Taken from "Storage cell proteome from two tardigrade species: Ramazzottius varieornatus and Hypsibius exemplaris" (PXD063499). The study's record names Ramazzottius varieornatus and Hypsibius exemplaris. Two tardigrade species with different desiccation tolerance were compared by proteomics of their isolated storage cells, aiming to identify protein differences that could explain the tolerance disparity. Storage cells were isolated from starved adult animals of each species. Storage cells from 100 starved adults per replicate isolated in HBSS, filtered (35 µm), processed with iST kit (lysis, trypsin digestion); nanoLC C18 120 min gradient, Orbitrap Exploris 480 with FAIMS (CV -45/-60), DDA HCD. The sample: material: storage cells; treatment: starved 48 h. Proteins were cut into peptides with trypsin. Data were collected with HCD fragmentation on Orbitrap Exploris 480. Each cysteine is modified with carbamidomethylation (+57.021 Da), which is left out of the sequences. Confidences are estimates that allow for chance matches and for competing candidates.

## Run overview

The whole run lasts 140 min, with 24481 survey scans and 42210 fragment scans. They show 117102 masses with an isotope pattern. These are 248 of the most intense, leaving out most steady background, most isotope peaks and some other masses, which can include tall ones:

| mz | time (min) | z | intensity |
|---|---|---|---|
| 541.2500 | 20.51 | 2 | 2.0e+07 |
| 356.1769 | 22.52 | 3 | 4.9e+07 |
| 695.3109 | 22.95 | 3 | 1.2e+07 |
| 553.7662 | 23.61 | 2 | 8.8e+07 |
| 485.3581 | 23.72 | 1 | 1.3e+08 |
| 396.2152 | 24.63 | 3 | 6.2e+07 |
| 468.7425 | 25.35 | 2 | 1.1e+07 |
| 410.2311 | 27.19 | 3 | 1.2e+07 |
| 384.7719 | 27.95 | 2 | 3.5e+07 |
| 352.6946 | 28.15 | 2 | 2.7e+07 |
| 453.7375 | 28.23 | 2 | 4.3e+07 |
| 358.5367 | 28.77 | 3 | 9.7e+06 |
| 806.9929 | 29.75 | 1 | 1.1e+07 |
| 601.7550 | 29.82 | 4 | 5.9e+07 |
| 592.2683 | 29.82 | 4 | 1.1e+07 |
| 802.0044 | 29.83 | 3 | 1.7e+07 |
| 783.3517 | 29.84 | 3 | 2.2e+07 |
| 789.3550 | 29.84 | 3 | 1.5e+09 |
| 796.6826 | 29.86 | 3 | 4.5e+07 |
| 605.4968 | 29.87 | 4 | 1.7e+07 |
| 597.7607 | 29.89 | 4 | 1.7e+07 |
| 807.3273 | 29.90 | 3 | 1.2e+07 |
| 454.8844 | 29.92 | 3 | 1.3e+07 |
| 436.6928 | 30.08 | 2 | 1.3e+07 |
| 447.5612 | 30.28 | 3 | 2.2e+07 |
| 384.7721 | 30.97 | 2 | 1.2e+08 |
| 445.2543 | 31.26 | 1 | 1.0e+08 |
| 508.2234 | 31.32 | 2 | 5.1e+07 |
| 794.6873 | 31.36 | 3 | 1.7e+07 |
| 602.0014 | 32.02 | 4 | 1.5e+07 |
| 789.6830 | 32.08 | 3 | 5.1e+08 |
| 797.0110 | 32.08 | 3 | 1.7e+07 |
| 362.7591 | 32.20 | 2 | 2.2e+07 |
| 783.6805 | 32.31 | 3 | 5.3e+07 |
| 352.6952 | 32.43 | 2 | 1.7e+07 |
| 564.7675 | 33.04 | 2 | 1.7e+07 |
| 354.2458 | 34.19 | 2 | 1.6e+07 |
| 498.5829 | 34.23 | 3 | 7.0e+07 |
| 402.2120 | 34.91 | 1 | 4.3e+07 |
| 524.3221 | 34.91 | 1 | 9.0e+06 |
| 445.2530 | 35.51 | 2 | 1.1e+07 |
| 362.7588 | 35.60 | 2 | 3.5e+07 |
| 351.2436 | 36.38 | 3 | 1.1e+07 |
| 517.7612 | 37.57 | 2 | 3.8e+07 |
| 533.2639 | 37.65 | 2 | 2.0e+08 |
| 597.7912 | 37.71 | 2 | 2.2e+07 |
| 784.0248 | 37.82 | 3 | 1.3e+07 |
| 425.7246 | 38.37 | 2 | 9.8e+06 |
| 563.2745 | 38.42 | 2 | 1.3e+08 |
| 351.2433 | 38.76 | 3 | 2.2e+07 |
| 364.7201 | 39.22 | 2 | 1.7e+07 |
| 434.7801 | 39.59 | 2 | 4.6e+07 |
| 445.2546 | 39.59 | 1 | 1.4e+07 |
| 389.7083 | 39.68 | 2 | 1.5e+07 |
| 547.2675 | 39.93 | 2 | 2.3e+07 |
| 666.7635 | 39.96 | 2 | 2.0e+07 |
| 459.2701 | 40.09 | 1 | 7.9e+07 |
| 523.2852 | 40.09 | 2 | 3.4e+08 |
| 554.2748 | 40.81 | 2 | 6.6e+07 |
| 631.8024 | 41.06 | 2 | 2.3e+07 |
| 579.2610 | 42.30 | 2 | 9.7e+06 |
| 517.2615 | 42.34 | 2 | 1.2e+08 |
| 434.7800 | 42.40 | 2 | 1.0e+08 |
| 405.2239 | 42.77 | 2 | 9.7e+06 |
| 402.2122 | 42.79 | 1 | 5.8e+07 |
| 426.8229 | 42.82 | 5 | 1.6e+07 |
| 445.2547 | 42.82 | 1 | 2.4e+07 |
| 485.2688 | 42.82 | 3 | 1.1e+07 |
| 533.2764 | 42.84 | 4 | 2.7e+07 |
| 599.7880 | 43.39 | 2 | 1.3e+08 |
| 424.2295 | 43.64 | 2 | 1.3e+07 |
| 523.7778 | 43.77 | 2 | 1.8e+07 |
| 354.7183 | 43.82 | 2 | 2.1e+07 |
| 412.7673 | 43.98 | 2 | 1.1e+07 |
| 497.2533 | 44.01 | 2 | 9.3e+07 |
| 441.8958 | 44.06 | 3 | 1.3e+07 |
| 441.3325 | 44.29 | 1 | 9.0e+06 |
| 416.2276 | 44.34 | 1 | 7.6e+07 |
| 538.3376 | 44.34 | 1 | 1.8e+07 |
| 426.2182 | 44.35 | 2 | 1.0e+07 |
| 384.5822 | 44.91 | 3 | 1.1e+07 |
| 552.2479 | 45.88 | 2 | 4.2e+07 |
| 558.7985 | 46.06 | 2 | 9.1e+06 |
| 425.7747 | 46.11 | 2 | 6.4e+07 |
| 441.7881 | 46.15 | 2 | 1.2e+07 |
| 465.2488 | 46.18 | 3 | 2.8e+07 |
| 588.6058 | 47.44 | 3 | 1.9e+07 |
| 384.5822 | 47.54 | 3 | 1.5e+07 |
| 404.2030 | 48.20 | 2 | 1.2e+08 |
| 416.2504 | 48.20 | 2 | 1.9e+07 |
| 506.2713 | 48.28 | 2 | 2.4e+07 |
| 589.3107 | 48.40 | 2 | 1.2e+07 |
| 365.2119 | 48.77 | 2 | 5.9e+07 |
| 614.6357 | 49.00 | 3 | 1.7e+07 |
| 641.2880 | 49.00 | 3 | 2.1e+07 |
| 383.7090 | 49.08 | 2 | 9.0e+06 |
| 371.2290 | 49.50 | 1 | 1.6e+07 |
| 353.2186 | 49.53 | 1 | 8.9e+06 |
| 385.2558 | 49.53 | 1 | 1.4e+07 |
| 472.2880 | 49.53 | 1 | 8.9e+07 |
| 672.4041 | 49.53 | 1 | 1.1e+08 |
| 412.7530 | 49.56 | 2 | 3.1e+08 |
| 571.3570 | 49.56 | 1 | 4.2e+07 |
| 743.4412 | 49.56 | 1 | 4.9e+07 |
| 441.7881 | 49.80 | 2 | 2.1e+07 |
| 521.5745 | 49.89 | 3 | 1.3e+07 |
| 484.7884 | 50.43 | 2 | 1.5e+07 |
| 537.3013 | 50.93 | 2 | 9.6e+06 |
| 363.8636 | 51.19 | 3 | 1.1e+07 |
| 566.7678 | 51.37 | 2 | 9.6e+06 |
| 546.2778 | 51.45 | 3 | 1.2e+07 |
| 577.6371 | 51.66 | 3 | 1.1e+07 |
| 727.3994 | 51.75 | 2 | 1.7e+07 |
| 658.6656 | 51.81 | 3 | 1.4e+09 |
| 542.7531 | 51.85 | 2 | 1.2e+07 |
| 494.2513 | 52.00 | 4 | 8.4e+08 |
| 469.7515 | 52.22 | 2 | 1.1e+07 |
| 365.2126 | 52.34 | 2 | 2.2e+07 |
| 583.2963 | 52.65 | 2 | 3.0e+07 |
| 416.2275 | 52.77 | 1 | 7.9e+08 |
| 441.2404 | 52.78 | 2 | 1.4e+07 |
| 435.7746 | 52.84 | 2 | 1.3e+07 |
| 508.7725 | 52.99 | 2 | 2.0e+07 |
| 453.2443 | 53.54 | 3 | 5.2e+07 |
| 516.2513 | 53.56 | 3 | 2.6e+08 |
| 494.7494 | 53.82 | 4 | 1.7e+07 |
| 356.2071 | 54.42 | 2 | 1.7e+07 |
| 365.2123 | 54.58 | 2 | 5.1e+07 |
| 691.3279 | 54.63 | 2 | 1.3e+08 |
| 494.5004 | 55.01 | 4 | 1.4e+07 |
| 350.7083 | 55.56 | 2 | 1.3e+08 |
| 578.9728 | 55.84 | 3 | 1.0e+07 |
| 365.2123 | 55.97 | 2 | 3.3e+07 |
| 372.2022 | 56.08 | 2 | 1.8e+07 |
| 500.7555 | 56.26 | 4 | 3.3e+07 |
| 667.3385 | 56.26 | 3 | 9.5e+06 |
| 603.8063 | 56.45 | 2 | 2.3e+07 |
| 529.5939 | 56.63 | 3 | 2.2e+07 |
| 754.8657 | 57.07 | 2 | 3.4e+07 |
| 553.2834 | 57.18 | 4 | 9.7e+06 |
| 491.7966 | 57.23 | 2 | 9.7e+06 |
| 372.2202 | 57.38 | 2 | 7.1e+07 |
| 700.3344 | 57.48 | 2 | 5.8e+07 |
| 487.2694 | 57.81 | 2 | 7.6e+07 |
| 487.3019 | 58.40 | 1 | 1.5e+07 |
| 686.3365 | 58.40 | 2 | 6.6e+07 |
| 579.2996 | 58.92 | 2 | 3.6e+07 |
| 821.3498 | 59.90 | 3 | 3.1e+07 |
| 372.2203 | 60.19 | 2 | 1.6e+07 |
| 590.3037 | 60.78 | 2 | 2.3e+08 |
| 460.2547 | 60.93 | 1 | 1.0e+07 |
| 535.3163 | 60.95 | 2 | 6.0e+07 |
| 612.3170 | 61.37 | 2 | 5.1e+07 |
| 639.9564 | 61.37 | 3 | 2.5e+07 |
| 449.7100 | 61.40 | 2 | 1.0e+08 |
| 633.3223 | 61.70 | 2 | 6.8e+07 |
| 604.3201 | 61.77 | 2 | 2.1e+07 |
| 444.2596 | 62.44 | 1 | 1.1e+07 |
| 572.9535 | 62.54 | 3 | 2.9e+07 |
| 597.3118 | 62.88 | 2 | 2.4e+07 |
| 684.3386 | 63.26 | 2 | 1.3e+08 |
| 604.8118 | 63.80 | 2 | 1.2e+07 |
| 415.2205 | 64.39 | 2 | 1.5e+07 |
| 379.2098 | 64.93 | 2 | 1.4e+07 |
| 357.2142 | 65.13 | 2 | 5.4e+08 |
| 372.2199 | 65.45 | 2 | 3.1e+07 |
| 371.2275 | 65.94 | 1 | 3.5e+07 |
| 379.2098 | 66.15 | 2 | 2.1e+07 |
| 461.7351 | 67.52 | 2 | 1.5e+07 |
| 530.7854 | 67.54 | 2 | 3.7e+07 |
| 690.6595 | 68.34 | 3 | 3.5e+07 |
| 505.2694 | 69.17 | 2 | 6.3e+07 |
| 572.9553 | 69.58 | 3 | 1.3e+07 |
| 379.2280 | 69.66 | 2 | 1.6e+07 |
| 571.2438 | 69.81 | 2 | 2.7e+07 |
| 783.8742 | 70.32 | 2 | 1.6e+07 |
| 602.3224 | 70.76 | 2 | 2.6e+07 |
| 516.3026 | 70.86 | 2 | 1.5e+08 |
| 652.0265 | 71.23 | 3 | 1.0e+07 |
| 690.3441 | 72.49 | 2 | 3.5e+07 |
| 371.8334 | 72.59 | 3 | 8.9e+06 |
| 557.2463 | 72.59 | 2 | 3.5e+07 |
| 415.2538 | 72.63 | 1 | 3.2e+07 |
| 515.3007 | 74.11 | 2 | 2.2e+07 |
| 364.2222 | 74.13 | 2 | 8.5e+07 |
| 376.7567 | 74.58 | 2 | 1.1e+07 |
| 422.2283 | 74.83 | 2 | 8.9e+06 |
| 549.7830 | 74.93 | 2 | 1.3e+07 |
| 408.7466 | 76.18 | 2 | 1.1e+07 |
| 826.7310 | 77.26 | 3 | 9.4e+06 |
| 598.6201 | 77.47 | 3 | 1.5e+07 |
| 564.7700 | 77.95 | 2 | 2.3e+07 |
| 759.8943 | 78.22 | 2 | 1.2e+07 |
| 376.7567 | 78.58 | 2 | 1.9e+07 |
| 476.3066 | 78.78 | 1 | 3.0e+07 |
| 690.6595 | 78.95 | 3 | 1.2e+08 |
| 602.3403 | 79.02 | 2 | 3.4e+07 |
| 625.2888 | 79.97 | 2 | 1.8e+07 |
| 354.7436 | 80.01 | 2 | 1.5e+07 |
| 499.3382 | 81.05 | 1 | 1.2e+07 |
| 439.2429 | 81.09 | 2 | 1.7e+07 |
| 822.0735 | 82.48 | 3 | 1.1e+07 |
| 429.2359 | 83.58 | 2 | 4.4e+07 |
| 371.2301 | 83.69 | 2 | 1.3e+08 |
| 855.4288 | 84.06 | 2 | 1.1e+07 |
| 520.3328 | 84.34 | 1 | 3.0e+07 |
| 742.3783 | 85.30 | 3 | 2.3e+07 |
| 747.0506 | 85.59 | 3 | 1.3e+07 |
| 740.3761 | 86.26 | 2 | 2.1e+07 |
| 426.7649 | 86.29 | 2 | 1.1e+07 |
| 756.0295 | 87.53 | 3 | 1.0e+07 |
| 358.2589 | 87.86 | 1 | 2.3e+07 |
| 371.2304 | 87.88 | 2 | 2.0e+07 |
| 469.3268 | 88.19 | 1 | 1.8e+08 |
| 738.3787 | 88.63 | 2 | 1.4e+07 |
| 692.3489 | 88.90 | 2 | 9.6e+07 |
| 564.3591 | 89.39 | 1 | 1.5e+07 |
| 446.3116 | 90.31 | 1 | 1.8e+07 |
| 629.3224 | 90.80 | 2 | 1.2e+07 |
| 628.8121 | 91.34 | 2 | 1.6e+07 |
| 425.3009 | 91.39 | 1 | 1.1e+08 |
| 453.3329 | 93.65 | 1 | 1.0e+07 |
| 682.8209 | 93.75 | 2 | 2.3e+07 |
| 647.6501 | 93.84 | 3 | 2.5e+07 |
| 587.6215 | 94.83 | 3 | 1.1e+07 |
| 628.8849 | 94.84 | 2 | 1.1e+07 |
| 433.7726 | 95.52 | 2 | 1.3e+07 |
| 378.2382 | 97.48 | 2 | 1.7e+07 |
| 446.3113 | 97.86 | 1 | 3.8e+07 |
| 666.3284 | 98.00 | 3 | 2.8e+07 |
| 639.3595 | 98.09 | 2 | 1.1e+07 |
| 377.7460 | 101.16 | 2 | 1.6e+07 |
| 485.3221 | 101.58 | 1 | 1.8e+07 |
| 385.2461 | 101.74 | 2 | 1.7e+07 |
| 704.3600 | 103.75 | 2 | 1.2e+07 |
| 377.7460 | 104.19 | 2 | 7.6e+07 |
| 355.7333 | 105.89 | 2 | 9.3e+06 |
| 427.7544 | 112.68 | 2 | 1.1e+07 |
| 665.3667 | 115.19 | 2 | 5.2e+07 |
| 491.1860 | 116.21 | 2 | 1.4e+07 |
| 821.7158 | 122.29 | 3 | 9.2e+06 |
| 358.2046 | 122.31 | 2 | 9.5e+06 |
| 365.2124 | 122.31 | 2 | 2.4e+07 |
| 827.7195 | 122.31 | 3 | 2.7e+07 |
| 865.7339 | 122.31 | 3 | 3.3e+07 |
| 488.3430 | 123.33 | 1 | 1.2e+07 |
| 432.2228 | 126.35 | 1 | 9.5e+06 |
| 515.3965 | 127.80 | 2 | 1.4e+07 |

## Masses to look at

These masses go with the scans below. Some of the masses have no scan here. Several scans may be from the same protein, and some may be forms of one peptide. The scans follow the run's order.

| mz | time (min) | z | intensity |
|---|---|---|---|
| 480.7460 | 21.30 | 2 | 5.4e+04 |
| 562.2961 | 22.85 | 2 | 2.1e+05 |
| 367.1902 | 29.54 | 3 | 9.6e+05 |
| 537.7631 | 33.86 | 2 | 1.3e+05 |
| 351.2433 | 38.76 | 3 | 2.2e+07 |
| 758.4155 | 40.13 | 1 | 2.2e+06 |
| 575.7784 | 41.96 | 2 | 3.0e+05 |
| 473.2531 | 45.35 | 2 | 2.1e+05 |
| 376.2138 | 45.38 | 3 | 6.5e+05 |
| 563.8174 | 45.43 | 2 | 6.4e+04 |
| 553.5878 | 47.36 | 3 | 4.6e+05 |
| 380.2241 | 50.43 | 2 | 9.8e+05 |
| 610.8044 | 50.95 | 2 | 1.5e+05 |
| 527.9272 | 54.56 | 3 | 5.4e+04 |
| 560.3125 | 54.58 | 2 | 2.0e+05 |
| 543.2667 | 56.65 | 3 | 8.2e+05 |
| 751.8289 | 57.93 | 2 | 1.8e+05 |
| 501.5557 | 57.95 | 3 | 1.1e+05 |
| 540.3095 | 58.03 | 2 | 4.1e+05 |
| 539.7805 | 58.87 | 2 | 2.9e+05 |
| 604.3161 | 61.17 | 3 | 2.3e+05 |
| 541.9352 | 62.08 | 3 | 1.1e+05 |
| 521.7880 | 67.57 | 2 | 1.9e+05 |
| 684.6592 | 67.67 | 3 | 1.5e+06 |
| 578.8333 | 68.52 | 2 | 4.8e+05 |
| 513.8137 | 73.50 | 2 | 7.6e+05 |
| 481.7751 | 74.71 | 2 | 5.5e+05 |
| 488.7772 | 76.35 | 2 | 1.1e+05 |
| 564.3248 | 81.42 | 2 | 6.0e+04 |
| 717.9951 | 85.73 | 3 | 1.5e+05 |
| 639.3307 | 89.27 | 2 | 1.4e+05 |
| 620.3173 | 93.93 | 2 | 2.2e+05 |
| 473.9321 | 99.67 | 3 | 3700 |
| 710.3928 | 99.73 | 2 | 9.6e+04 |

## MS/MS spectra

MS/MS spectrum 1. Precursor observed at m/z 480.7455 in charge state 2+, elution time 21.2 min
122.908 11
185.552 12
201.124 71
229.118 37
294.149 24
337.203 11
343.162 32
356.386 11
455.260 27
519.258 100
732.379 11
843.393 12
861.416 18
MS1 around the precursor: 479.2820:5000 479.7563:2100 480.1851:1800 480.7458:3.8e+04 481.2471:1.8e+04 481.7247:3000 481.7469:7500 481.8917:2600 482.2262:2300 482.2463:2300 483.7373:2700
Peak annotations:
201.12	a2
229.12	b2
294.15	y2
343.16	b3
455.26	y4-CH4SO
519.26	y4
732.38	y6
861.42	y7
Rank 1: VENVPQM[+15.9949]K
P(correct): 0.99

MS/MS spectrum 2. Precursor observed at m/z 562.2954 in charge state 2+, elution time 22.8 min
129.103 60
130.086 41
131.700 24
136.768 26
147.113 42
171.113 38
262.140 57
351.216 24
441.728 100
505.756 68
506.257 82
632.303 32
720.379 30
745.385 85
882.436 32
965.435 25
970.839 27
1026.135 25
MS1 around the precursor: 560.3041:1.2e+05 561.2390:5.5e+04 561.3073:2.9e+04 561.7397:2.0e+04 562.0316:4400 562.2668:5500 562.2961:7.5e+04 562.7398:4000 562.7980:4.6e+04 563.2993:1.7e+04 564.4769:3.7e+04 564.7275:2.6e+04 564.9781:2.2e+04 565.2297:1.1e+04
Peak annotations:
129.10	y1-H2O
130.09	y1-NH3
147.11	y1
171.11	b2
262.14	y2
441.73	y8 2+
505.76	y10 2+
506.26	y10 2+ 13C
632.30	y6
720.38	b7
745.39	y7
882.44	y8
Rank 1: IGAHLNNAADK
P(correct): 0.99

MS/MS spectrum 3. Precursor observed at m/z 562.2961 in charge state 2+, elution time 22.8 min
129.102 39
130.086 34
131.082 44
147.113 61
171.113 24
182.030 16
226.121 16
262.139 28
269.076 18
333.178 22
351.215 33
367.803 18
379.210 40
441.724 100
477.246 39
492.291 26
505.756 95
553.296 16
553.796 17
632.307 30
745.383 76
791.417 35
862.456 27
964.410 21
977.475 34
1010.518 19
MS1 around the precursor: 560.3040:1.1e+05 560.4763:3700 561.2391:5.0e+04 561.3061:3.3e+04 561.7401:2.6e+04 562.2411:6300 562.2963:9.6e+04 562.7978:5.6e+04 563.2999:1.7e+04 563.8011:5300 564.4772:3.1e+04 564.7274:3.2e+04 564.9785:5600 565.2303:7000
The same precursor as scan 2 and at about the same time. The peaks in common include scan 2's b2, y1, y2, y6, y7, y8 2+ and y10 2+.
Peak annotations:
129.10	y1-H2O
130.09	y1-NH3
147.11	y1
171.11	b2
262.14	y2
333.18	y3
351.22	a4
379.21	b4
441.72	y8 2+
477.25	y9 2+
492.29	b5
505.76	y10 2+
553.30	prec-H2O 2+
553.80	prec-H2O 2+ 13C
632.31	y6
745.38	y7
791.42	b8
862.46	b9
977.48	b10
1010.52	y10
Rank 1: IGAHLNNAADK
P(correct): 0.99

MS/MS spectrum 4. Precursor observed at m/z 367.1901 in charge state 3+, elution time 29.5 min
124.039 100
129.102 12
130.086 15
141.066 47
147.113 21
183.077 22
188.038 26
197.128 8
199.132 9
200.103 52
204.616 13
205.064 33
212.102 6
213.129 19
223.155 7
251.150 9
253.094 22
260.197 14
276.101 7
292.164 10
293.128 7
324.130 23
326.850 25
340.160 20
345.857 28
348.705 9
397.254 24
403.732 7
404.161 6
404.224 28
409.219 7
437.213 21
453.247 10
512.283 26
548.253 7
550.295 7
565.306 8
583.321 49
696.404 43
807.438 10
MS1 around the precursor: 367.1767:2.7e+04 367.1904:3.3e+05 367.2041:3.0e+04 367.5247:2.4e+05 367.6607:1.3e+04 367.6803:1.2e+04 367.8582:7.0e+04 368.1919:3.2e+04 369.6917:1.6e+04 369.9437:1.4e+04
Peak annotations:
129.10	y1-H2O
130.09	y1-NH3
141.07	b2-CH4SO
147.11	y1
199.13	y3 2+
205.06	b2
212.10	b3-CH4SO
260.20	y2
276.10	b3
292.16	y5 2+
324.13	int(ADH)
340.16	b4-CH4SO
345.86	prec-CH4SO 3+
348.71	y6 2+
397.25	y3
403.73	y7-H2O 2+
404.16	b4
404.22	y7-NH3 2+
437.21	int(IADH)
453.25	b5-CH4SO
512.28	y4
565.31	y5-H2O
583.32	y5
696.40	y6
807.44	y7-NH3
Rank 1: GM[+15.9949]AQIADHIK
P(correct): 0.99

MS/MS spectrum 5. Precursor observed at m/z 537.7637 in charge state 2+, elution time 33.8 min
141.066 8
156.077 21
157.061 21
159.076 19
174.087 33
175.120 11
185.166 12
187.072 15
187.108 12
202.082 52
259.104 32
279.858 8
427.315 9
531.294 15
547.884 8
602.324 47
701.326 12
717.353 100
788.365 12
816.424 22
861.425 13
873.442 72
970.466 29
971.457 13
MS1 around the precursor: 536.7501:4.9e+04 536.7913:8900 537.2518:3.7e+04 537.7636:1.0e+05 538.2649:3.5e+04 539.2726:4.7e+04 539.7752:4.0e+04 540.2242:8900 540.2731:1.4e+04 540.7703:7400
Peak annotations:
159.08	int(DA-CO)
174.09	a2
175.12	y1
187.07	int(DA)
202.08	b2
259.10	b3
531.29	y4
602.32	y5
717.35	y6
816.42	y7
873.44	y8
Rank 1: NSGVDANEIR
P(correct): 0.99

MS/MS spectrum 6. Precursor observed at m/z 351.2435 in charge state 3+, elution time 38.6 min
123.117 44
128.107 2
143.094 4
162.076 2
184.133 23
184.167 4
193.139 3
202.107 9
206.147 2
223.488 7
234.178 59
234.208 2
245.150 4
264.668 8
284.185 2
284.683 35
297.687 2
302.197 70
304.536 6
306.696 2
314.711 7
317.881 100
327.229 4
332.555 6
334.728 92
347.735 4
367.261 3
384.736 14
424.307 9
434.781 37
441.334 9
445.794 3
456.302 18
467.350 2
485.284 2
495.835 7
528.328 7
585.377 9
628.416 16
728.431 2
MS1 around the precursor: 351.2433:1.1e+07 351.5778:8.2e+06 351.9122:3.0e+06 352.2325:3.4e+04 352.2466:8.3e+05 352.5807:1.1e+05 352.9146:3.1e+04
Peak annotations: none made
Rank 1: no reliable match

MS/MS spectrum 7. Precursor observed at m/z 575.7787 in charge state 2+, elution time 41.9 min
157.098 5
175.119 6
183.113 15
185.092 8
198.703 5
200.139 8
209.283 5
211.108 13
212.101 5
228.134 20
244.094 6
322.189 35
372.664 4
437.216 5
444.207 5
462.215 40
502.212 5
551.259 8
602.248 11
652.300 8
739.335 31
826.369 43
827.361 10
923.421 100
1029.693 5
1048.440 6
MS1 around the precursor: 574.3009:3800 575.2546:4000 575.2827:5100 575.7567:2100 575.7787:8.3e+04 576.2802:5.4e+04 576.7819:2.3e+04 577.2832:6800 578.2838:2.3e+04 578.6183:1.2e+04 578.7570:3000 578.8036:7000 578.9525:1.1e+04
Peak annotations:
157.10	int(PS-CO)
175.12	y1
185.09	int(PS)
200.14	a2
211.11	b2-NH3
228.13	b2
322.19	y2
437.22	y3
462.22	y8 2+
551.26	y4
652.30	y5
739.34	y6
826.37	y7
923.42	y8
Rank 1: INPSSTNDFR
P(correct): 0.99

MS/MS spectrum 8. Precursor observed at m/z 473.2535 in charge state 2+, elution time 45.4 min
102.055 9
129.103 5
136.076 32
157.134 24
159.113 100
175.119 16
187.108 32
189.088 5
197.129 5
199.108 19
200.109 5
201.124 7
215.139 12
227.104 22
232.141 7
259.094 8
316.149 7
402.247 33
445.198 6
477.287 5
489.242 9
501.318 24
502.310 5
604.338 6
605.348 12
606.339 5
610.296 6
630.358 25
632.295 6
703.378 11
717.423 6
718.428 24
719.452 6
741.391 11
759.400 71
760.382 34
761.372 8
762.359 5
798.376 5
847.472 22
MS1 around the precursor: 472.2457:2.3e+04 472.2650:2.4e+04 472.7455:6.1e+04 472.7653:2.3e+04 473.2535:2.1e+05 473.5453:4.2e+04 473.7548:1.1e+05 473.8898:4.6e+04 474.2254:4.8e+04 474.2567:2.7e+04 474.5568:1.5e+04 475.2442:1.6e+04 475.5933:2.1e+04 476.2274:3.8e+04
Peak annotations:
102.06	immonium E
159.11	a2
175.12	y1
187.11	b2
232.14	y2
259.09	int(EE)
316.15	b3
402.25	y4
445.20	b4
501.32	y5
630.36	y6
741.39	y7-H2O
759.40	y7
Rank 1: SVEEVGLGR
P(correct): 0.95

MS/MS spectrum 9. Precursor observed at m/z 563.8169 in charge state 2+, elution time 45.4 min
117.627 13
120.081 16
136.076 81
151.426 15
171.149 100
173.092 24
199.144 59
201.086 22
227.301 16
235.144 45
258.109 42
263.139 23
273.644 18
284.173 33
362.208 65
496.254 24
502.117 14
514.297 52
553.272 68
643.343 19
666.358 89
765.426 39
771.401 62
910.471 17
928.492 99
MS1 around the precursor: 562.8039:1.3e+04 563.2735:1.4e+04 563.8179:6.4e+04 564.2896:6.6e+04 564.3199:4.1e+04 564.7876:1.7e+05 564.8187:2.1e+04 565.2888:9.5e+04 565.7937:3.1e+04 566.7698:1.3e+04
Peak annotations:
136.08	immonium Y
171.15	a2
199.14	b2
235.14	int(VY-CO)
263.14	int(VY)
284.17	y2
362.21	b3
496.25	y4
553.27	y5
666.36	y6
765.43	y7
910.47	y8-H2O
928.49	y8
Rank 1: VVYVIGPDHK
P(correct): 0.99
Another precursor seems to contribute: AGEVQEPELR/2 at m/z 564.29, with b3 258.11, y4 514.30, y5 643.34, y6 771.40

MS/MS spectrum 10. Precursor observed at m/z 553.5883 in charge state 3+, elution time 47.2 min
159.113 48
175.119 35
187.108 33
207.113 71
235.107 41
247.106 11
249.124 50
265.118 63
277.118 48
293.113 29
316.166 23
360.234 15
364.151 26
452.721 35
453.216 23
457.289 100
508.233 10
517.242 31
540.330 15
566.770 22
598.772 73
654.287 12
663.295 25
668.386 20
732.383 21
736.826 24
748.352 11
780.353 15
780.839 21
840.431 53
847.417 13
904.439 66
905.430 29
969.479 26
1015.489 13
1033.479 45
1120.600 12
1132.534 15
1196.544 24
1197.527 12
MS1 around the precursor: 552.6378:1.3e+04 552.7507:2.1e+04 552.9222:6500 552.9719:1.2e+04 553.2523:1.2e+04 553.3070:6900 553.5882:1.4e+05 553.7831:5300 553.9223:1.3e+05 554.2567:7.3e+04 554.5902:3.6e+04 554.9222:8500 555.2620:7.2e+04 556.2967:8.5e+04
Peak annotations:
159.11	a2
175.12	y1
187.11	b2
207.11	int(SF-CO)
235.11	int(SF)
249.12	int(FE-CO)
265.12	int(EY-CO)
277.12	int(FE)
293.11	int(EY)
316.17	b3-H2O
360.23	y3
364.15	int(SFE)
452.72	y8 2+
457.29	y4
508.23	y9-H2O 2+
517.24	y9 2+
540.33	y5-CH4SO
566.77	y10-CH4SO 2+
598.77	y10 2+
654.29	y11-H2O 2+
663.30	y11 2+
668.39	y6-CH4SO
732.38	y6
736.83	y12 2+
780.35	y13 2+
840.43	y8-CH4SO
847.42	y7
904.44	y8
969.48	y9-CH4SO
1033.48	y9
1132.53	y10-CH4SO
1196.54	y10
Rank 1: VSFEYEGDQM[+15.9949]PGKR
P(correct): 0.99

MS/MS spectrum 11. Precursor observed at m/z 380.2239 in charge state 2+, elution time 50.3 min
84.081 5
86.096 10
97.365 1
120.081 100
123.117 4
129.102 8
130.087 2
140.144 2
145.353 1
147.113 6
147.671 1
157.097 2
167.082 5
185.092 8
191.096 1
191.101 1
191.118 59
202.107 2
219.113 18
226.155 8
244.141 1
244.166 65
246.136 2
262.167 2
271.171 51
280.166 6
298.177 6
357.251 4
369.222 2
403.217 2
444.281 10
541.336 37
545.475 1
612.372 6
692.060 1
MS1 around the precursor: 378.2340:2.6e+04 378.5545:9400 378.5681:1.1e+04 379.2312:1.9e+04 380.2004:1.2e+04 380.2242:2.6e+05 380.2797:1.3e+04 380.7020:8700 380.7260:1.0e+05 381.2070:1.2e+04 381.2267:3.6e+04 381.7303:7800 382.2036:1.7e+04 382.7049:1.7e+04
Peak annotations:
84.08	immonium K-NH3
86.10	immonium L/I
120.08	immonium F
129.10	y1-H2O
130.09	y1-NH3
147.11	y1
157.10	int(PS-CO)
167.08	int(PS-H2O)
185.09	int(PS)
191.12	a2
219.11	b2
226.16	y2-H2O
244.17	y2
262.17	y5-H2O 2+
271.17	y5 2+
298.18	y6-NH3 2+
357.25	y3
444.28	y4
541.34	y5
612.37	y6
Rank 1: FAPSIPK
P(correct): 0.99

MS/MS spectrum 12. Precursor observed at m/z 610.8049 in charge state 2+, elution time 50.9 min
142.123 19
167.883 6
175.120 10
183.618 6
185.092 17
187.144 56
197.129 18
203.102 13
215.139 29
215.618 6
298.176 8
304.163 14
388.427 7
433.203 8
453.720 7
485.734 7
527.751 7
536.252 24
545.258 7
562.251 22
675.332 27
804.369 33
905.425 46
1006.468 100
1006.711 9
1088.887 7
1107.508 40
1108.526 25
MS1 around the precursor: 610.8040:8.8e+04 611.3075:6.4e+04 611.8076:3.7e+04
Peak annotations:
175.12	y1
185.09	int(TT-H2O)
187.14	a2
197.13	b2-H2O
203.10	int(TT)
215.14	b2
298.18	b3-H2O
304.16	y2
433.20	y3
545.26	y9-H2O 2+
562.25	y4
675.33	y5
804.37	y6
905.43	y7
1006.47	y8
1107.51	y9
Rank 1: ITTTELEEER
P(correct): 0.99

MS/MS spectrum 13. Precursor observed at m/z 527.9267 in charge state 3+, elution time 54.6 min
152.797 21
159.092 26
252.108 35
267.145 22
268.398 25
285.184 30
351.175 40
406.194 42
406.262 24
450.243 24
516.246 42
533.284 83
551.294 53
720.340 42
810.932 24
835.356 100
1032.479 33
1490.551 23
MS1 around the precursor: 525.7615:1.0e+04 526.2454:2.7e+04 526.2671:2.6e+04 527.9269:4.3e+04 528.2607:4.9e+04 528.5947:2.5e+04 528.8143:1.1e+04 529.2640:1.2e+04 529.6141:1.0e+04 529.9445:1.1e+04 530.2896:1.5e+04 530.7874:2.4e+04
Peak annotations:
159.09	immonium W
252.11	b2
267.15	b5-H2O 2+
351.18	b3
406.19	y4
450.24	b4
516.25	y9 2+
533.28	b5-H2O
551.29	b5
720.34	y6
835.36	y7
Rank 1: HNVVTPVDWQSGDK
P(correct): 0.99

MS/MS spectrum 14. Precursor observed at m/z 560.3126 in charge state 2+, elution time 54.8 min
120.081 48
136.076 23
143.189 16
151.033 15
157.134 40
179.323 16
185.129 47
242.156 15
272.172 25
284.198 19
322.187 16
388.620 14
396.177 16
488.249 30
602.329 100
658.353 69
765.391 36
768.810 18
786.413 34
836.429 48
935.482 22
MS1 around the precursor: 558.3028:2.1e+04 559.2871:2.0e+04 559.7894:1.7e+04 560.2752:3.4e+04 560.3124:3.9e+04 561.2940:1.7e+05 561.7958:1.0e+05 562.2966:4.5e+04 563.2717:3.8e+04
Peak annotations:
136.08	immonium Y
157.13	a2
185.13	b2
284.20	b3
488.25	y5-NH3
602.33	y6
765.39	y7
836.43	y8
Rank 1: ALVAYPATTGR
P(correct): 0.90

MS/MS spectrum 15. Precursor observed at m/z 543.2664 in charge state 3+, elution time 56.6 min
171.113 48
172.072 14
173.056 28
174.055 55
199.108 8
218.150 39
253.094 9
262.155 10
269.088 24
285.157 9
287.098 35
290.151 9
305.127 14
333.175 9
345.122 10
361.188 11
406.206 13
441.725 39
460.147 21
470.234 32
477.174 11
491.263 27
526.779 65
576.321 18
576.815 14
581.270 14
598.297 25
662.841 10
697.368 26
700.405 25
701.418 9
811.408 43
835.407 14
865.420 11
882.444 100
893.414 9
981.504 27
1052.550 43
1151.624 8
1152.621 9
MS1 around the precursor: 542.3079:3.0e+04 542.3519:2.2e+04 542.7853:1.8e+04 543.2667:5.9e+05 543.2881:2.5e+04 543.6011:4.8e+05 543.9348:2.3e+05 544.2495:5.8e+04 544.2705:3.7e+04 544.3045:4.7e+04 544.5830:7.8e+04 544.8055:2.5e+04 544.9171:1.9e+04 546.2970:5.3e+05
Peak annotations:
171.11	int(VA)
172.07	int(GN)
173.06	b2
218.15	y2
253.09	int(HD)
262.16	int(W[+3.9949]V-CO)
269.09	b3-H2O
285.16	int(VAN)
287.10	b3
290.15	int(W[+3.9949]V)
305.13	int(NW[+3.9949])
333.18	y3
361.19	int(W[+3.9949]VA)
406.21	y7 2+
441.73	y8 2+
460.15	b4-NH3
470.23	y4
477.17	b4
491.26	y9 2+
526.78	y10 2+
576.32	y11 2+
581.27	y5-NH3
598.30	y5
662.84	y12-NH3 2+
697.37	y6
811.41	y7
865.42	y8-NH3
882.44	y8
981.50	y9
1052.55	y10
1151.62	y11
1152.62	y11 13C
Rank 1: DGNW[+3.9949]VAVANVQHDAK
P(correct): 0.90

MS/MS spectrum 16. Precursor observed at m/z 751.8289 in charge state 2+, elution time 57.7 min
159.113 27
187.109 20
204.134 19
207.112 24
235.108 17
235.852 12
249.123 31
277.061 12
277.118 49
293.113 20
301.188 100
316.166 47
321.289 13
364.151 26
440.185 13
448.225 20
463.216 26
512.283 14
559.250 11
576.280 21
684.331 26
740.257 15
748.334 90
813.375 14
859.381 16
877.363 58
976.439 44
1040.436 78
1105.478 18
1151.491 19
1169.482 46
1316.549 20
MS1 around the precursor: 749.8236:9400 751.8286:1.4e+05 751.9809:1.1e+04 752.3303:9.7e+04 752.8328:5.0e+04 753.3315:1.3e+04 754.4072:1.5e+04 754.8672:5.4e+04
Against scan 10, this peptide measures about 156.10 Da lighter. Recurring here: that scan's b2. Shifted by that mass: scan 10's y3 to 204.13 (y2 here), y4 to 301.19 (y3 here), y6 to 576.28 (y5 here), y8 to 748.33 (y7 here), y9 to 877.36 (y8 here).
Peak annotations:
159.11	a2
187.11	b2
204.13	y2
207.11	int(SF-CO)
235.11	int(SF)
249.12	int(FE-CO)
277.12	int(FE)
293.11	int(EY)
301.19	y3
316.17	b3-H2O
364.15	int(SFE)
440.19	int(FEY)
448.23	y4
463.22	b4
512.28	y5-CH4SO
559.25	y5-NH3
576.28	y5
684.33	y7-CH4SO
748.33	y7
813.38	y8-CH4SO
877.36	y8
976.44	y9-CH4SO
1040.44	y9
1105.48	y10-CH4SO
1169.48	y10
1316.55	y11
Rank 1: VSFEYEGDQM[+15.9949]PGK
P(correct): 0.99

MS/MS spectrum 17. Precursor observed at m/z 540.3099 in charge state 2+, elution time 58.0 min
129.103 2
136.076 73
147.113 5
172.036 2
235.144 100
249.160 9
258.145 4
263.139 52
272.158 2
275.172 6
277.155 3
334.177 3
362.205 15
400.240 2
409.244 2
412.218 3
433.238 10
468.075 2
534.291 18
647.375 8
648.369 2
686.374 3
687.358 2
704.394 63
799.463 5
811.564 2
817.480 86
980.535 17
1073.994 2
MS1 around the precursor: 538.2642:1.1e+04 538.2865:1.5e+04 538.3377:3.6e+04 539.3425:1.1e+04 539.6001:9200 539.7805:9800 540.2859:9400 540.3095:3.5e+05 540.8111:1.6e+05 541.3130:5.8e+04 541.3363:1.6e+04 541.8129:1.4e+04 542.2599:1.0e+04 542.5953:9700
Peak annotations:
129.10	y1-H2O
136.08	immonium Y
147.11	y1
235.14	a2
249.16	int(YL-CO)
258.15	y2-NH3
263.14	b2
272.16	int(GLT)
275.17	y2
277.16	int(YL)
334.18	int(YLG)
362.21	y3
400.24	y8-H2O 2+
409.24	y8 2+
433.24	b4
534.29	y5
647.38	b6
686.37	y7-H2O
687.36	y7-NH3
704.39	y7
799.46	y8-H2O
817.48	y8
980.54	y9
Rank 1: VYLGLTASQK
P(correct): 0.99

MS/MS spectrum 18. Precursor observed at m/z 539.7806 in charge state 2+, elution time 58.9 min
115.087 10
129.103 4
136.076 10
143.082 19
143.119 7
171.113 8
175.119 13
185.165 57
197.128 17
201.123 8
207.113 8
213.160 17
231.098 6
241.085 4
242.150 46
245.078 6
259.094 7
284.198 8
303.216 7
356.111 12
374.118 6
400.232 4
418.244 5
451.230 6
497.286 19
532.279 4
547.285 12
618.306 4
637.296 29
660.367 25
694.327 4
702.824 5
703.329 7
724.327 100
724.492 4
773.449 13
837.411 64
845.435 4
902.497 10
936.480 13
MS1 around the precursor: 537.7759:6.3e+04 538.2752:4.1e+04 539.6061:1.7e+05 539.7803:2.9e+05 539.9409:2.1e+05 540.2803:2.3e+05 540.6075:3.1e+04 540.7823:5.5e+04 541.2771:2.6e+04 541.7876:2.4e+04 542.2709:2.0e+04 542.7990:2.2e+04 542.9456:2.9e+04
Peak annotations:
115.09	a2
143.08	b2
143.12	int(AV-CO)
171.11	int(AV)
175.12	y1
201.12	int(LS)
242.15	b3
284.20	int(AVL)
451.23	y3
637.30	y5
724.33	y6
837.41	y7
936.48	y8
Rank 1: AAVLSGEFER
P(correct): 0.99
Another precursor seems to contribute: LVEEDEEILEDRK/3 at m/z 539.61, with b2 213.16, y2 303.22, y3 418.24, y4 547.29, y5 660.37, y6 773.45, y7 902.50

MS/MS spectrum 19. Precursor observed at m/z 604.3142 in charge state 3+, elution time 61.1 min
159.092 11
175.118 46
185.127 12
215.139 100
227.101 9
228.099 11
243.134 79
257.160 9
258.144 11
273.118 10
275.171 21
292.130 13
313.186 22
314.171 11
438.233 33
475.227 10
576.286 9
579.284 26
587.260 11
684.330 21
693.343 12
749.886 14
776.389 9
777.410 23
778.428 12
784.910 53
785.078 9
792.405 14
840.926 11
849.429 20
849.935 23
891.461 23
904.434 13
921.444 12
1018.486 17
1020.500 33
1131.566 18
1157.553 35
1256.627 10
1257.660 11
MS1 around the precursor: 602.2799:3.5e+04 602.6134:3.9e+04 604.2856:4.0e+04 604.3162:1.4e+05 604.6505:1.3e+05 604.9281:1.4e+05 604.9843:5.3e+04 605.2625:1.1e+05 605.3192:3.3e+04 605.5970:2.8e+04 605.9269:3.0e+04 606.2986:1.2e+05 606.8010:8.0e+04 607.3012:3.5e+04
Peak annotations:
185.13	int(AL)
215.14	a2
227.10	int(PE)
243.13	b2
257.16	y2-H2O
258.14	y2-NH3
275.17	y2
292.13	int(YQ)
313.19	int(ALQ)
314.17	b3
438.23	y3
579.28	y9 2+
684.33	y11-NH3 2+
776.39	y13-NH3 2+
777.41	y6
784.91	y13 2+
840.93	y14-NH3 2+
849.43	y14 2+
849.94	y14 2+ 13C
891.46	y7
1020.50	y8
1131.57	b10
1157.55	y9
1256.63	y10
Rank 1: LEALQVHENPEIYQK
P(correct): 0.99

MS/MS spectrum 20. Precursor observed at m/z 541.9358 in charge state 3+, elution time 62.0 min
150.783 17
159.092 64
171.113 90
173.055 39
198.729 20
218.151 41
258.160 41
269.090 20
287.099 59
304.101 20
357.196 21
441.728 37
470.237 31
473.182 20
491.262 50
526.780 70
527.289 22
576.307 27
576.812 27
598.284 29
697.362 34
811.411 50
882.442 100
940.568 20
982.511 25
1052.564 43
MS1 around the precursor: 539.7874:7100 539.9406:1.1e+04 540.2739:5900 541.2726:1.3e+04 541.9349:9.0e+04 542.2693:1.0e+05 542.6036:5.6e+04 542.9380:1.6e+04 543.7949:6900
Compared with scan 15, the neutral mass is about 3.99 Da lighter. Recurring here: scan 15's y6, y7, y8, y8 2+, y9 2+, y10, y10 2+ and y11 2+. Shifted by that mass: scan 15's b4 to 473.18.
Peak annotations:
159.09	immonium W
171.11	int(VA)
173.06	b2
218.15	y2
269.09	b3-H2O
287.10	b3
357.20	int(WVA)
441.73	y8 2+
470.24	y4
473.18	b4
491.26	y9 2+
526.78	y10 2+
576.31	y11 2+
576.81	y11 2+ 13C
598.28	y5
697.36	y6
811.41	y7
882.44	y8
1052.56	y10
Rank 1: DGNWVAVANVQHDAK
P(correct): 0.99

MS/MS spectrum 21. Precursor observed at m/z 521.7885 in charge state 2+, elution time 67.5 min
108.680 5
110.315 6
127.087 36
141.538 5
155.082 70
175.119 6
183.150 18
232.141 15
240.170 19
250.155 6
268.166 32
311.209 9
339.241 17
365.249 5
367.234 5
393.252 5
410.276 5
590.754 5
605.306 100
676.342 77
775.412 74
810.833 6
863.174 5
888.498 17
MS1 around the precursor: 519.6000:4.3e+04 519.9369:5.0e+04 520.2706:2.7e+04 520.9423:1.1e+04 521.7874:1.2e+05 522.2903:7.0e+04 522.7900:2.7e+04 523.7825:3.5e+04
Peak annotations:
127.09	a2
155.08	b2
175.12	y1
232.14	y2
240.17	a3
250.16	b3-H2O
268.17	b3
339.24	a4
367.23	b4
605.31	y5
676.34	y6
775.41	y7
888.50	y8
Rank 1: GPIVAPFEGR
P(correct): 0.99

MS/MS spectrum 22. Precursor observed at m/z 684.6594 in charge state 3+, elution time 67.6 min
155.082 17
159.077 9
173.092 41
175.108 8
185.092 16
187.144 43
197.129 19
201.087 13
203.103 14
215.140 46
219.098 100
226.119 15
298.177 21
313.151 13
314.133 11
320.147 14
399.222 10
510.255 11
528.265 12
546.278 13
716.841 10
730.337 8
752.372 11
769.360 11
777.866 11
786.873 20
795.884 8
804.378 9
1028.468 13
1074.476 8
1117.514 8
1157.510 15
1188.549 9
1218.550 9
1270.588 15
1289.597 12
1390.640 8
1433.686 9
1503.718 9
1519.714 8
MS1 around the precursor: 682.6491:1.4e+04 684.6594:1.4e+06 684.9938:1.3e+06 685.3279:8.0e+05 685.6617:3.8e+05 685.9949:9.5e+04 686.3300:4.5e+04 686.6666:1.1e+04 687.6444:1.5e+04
Peak annotations:
155.08	int(AT-H2O)
159.08	int(AS)
173.09	int(AT)
175.11	int(TT-CO)
185.09	int(TT-H2O)
187.14	a2
197.13	b2-H2O
201.09	y2-H2O
203.10	int(TT)
215.14	b2
219.10	y2
298.18	b3-H2O
320.15	y3
399.22	b4-H2O
528.27	b5-H2O
546.28	b5
716.84	b12 2+
752.37	b13 2+
786.87	b14-H2O 2+
795.88	b14 2+
1028.47	b9-H2O
1117.51	y11-H2O
1503.72	b13
Rank 1: ITTTELEEERTEASAATAE
P(correct): 0.90

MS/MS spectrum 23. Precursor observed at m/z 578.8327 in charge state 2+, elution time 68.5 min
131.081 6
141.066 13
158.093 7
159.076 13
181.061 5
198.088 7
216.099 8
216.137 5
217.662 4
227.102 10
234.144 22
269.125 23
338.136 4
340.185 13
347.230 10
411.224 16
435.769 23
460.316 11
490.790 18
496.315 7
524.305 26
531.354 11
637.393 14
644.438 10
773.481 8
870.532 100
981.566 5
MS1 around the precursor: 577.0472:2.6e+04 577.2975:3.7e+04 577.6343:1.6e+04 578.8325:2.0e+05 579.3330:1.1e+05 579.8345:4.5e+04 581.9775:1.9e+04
Peak annotations:
131.08	a2
141.07	b2-H2O
159.08	b2
198.09	int(SQ-H2O)
216.10	int(SQ)
216.14	y2-H2O
227.10	int(PE)
234.14	y2
269.13	b3-H2O
340.19	int(PEL)
347.23	y3
411.22	int(PELA)
435.77	y8 2+
460.32	y4
490.79	y9-H2O 2+
531.35	y5
637.39	int(PELALI)
644.44	y6
773.48	y7
870.53	y8
981.57	y9-NH3
Rank 1: ASQPELALISK
P(correct): 0.99

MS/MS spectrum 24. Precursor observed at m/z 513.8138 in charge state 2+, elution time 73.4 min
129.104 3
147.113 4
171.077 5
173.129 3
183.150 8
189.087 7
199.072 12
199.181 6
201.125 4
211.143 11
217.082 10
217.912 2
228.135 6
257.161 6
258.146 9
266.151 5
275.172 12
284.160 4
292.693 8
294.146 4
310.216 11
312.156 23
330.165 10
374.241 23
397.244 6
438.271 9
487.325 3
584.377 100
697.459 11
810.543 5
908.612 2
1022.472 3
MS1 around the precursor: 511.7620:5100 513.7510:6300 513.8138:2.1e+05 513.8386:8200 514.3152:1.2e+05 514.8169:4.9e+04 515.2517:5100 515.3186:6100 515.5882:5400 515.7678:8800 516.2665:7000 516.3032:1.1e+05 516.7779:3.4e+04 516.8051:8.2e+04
Peak annotations:
129.10	y1-H2O
147.11	y1
173.13	int(SL-CO)
183.15	int(IP-CO)
189.09	a2
199.07	b2-H2O
201.13	int(SL)
211.14	int(IP)
217.08	b2
228.14	int(VQ)
257.16	y2-H2O
258.15	y2-NH3
275.17	y2
292.69	y5 2+
312.16	b3-H2O
330.17	b3
374.24	y3
438.27	int(PIVQ)
487.33	y4
584.38	y5
697.46	y6
810.54	y7
Rank 1: ESLIPIVQK
P(correct): 0.99

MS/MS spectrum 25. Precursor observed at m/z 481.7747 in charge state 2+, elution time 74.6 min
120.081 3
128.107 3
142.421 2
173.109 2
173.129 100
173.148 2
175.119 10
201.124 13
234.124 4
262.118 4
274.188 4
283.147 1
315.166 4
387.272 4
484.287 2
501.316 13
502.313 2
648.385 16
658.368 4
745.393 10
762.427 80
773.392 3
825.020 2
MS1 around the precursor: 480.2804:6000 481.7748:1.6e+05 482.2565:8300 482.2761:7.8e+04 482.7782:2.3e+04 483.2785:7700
Peak annotations:
120.08	immonium F
173.13	a2
175.12	y1
201.12	b2
234.12	int(NF-CO)
262.12	int(NF)
274.19	y2
315.17	b3
387.27	y3
484.29	y4-NH3
501.32	y4
648.39	y5
745.39	y6-NH3
762.43	y6
Rank 1: SINFNLVR
P(correct): 0.99

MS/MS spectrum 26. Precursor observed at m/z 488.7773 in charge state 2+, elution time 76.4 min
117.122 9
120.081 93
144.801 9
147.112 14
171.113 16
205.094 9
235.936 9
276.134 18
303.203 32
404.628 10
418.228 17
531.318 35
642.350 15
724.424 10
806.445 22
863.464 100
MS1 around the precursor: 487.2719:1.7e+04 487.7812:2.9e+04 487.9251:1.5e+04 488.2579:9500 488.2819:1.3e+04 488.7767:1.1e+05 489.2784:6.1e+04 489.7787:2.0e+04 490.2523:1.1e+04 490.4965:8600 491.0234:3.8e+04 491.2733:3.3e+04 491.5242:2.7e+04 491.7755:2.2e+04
Peak annotations:
120.08	immonium F
147.11	y1
171.11	b2
276.13	int(FQ)
303.20	y3
418.23	y4
531.32	y5
642.35	y6-NH3
806.45	y7
863.46	y8
Rank 1: LGFQLDGVK
P(correct): 0.99

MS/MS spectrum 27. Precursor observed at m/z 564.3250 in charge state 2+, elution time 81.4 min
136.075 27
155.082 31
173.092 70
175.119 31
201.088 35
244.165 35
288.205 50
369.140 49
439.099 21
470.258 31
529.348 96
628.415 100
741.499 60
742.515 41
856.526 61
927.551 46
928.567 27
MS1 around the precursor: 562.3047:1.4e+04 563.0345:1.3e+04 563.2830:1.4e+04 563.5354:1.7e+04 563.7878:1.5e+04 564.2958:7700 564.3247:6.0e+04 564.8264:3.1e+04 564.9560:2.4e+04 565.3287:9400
Peak annotations:
173.09	a2
175.12	y1
201.09	b2
288.21	y2
369.14	b4-H2O
529.35	y4
628.42	y5
741.50	y6
856.53	y7
Rank 1: EAADLVQIIR
P(correct): 0.99

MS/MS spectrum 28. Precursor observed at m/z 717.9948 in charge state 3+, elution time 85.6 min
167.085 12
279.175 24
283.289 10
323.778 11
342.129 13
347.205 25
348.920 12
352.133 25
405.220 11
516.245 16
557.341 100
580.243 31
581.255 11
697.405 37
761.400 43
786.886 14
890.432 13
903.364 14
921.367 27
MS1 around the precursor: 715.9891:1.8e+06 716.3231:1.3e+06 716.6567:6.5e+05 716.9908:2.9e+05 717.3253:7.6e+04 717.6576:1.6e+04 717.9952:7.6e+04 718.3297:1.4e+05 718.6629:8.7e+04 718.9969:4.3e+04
Peak annotations:
279.18	y5 2+
342.13	int(PDE)
347.21	y3
352.13	b3
516.25	b5-CH4SO
557.34	y5
580.24	b5
697.41	y7-CH4SO
761.40	y7
890.43	y8
903.36	b8-H2O
921.37	b8
Rank 1: FGM[+15.9949]LDPDELNNEGM[+15.9949]PLTAR
P(correct): 0.90

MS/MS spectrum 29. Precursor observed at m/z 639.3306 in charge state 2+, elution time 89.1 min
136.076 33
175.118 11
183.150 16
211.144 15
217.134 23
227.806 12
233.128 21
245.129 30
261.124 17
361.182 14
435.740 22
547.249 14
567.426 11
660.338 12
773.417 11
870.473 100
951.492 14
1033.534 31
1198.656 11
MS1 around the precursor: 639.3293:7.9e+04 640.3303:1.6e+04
Peak annotations:
136.08	immonium Y
175.12	y1
183.15	int(PI-CO)
211.14	int(PI)
217.13	a2
233.13	int(PY-CO)
245.13	b2
261.12	int(PY)
361.18	y3
435.74	y8 2+
547.25	y5
660.34	y6
773.42	y7
870.47	y8
1033.53	y9
Rank 1: FPYPIIADADR
P(correct): 0.99

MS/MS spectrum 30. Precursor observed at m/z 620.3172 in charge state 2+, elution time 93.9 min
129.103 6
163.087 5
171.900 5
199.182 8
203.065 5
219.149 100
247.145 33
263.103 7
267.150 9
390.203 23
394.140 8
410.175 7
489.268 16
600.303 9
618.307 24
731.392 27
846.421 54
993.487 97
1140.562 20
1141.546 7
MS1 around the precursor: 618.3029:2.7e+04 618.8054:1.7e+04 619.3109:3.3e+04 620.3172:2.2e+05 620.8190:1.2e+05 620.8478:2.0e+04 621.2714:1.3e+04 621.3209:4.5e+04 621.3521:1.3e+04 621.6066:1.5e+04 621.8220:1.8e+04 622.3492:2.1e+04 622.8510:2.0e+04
Peak annotations:
129.10	y1-H2O
219.15	a2
247.15	b2
263.10	int(FD)
390.20	y4
489.27	y5
600.30	y6-H2O
618.31	y6
731.39	y7
846.42	y8
993.49	y9
1140.56	y10
Rank 1: VFFDIEVGGEK
P(correct): 0.99

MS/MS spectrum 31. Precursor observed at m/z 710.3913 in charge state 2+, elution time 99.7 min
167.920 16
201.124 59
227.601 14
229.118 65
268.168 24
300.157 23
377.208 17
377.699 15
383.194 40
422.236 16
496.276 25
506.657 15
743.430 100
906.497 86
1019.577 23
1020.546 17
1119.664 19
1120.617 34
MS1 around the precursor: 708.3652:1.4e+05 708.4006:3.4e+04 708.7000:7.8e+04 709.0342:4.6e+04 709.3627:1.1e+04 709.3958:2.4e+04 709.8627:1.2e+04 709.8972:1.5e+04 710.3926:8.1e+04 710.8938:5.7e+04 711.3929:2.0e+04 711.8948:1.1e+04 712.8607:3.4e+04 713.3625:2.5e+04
Peak annotations:
201.12	a2
229.12	b2
268.17	int(PLG)
300.16	b3
377.21	y3
383.19	b4-H2O
496.28	b5-H2O
743.43	y7
906.50	y8
1019.58	y9
1120.62	y10
Rank 1: DLATLYPLGVETK
P(correct): 0.99

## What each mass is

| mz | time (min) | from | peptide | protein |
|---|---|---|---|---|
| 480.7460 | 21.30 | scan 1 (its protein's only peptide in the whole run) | VENVPQM[+15.9949]K | NADH dehydrogenase [ubiquinone] 1 beta subcomplex subunit 3 (A0A1W0X323) (rests on one peptide) |
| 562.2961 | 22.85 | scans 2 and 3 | IGAHLNNAADK | Sodium/nucleoside cotransporter 1 (A0A1W0W966) |
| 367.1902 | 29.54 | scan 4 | GM[+15.9949]AQIADHIK | Malate dehydrogenase, cytoplasmic (A0A9X6RN12) |
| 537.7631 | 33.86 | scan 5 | NSGVDANEIR | Importin subunit alpha (A0A1W0WAP3) |
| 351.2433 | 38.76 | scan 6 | unknown | - |
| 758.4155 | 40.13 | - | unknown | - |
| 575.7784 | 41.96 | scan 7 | INPSSTNDFR | Uncharacterized protein (A0A9X6NCR4) |
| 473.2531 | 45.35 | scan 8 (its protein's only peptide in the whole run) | SVEEVGLGR | NADH dehydrogenase [ubiquinone] iron-sulfur protein 4, mitochondrial (A0A1W0WPM6) (rests on one peptide) |
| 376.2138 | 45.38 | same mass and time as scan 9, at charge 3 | VVYVIGPDHK | 1-Cys peroxiredoxin (A0A9X6NHL1) |
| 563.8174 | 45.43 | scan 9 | VVYVIGPDHK | 1-Cys peroxiredoxin (A0A9X6NHL1) |
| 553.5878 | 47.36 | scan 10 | VSFEYEGDQM[+15.9949]PGKR | Uncharacterized protein (A0A9X6NCR4) |
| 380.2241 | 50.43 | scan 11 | FAPSIPK | Malate dehydrogenase, cytoplasmic (A0A9X6RN12) |
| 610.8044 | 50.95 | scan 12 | ITTTELEEER | Malate dehydrogenase, cytoplasmic (A0A9X6RN12) |
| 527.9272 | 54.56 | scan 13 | HNVVTPVDWQSGDK | 1-Cys peroxiredoxin (A0A9X6NHL1) |
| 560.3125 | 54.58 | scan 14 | ALVAYPATTGR | 1-Cys peroxiredoxin (A0A9X6NHL1) |
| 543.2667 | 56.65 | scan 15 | DGNW[+3.9949]VAVANVQHDAK | Malate dehydrogenase, cytoplasmic (A0A9X6RN12) |
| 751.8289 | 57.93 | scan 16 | VSFEYEGDQM[+15.9949]PGK | Uncharacterized protein (A0A9X6NCR4) |
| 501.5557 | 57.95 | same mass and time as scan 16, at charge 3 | VSFEYEGDQM[+15.9949]PGK | Uncharacterized protein (A0A9X6NCR4) |
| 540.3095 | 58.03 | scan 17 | VYLGLTASQK | Uncharacterized protein (A0A9X6NCR4) |
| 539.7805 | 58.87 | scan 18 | AAVLSGEFER | 1-Cys peroxiredoxin (A0A9X6NHL1) |
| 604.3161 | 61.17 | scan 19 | LEALQVHENPEIYQK | Importin subunit alpha (A0A1W0WAP3) |
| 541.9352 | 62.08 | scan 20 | DGNWVAVANVQHDAK | Malate dehydrogenase, cytoplasmic (A0A9X6RN12) |
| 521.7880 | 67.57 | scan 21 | GPIVAPFEGR | Uncharacterized protein (A0A9X6NCR4) |
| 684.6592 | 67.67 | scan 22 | ITTTELEEERTEASAATAE | Malate dehydrogenase, cytoplasmic (A0A9X6RN12) |
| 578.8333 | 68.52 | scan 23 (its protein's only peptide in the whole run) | ASQPELALISK | Profilin (A0A1W0X0X2) (rests on one peptide) |
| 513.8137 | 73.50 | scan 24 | ESLIPIVQK | Malate dehydrogenase, cytoplasmic (A0A9X6RN12) |
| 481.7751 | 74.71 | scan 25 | SINFNLVR | Uncharacterized protein (A0A9X6NCR4) |
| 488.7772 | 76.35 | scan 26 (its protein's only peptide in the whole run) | LGFQLDGVK | DUF4419 domain-containing protein (A0A1W0WWF7) (rests on one peptide) |
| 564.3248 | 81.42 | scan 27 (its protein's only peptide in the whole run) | EAADLVQIIR | Cytochrome P450 2J6 (A0A1W0WNU2) (rests on one peptide) |
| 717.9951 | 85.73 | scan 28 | FGM[+15.9949]LDPDELNNEGM[+15.9949]PLTAR | 1-Cys peroxiredoxin (A0A9X6NHL1) |
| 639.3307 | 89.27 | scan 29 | FPYPIIADADR | 1-Cys peroxiredoxin (A0A9X6NHL1) |
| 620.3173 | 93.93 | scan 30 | VFFDIEVGGEK | Peptidyl-prolyl cis-trans isomerase (A0A1W0WX29) |
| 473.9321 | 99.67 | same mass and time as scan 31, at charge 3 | DLATLYPLGVETK | 1-Cys peroxiredoxin (A0A9X6NHL1) |
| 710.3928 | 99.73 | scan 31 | DLATLYPLGVETK | 1-Cys peroxiredoxin (A0A9X6NHL1) |

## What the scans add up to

- Scans 4, 11, 12, 15, 20, 22 and 24: 6 peptides of Malate dehydrogenase, cytoplasmic (BV898_17938, A0A9X6RN12). These scans cover residues 147-153, 167-176, 207-221, 225-233 and 318-336 of its 336 residues.
- Scans 5 and 19: 2 peptides of Importin subunit alpha (BV898_13502, A0A1W0WAP3). These scans cover residues 58-67 and 516-530 of its 575 residues.
- Scans 7, 10, 16, 17, 21 and 25: 6 peptides of Uncharacterized protein (BV898_16175, A0A9X6NCR4). These scans cover residues 49-58, 102-115, 180-187, 259-268 and 277-286 of its 347 residues.
- Scans 9, 13, 14, 18, 28, 29 and 31: 7 peptides of 1-Cys peroxiredoxin (BV898_18618, A0A9X6NHL1). These scans cover residues 52-61, 95-105, 111-139, 142-152, 170-183 and 194-206 of its 222 residues.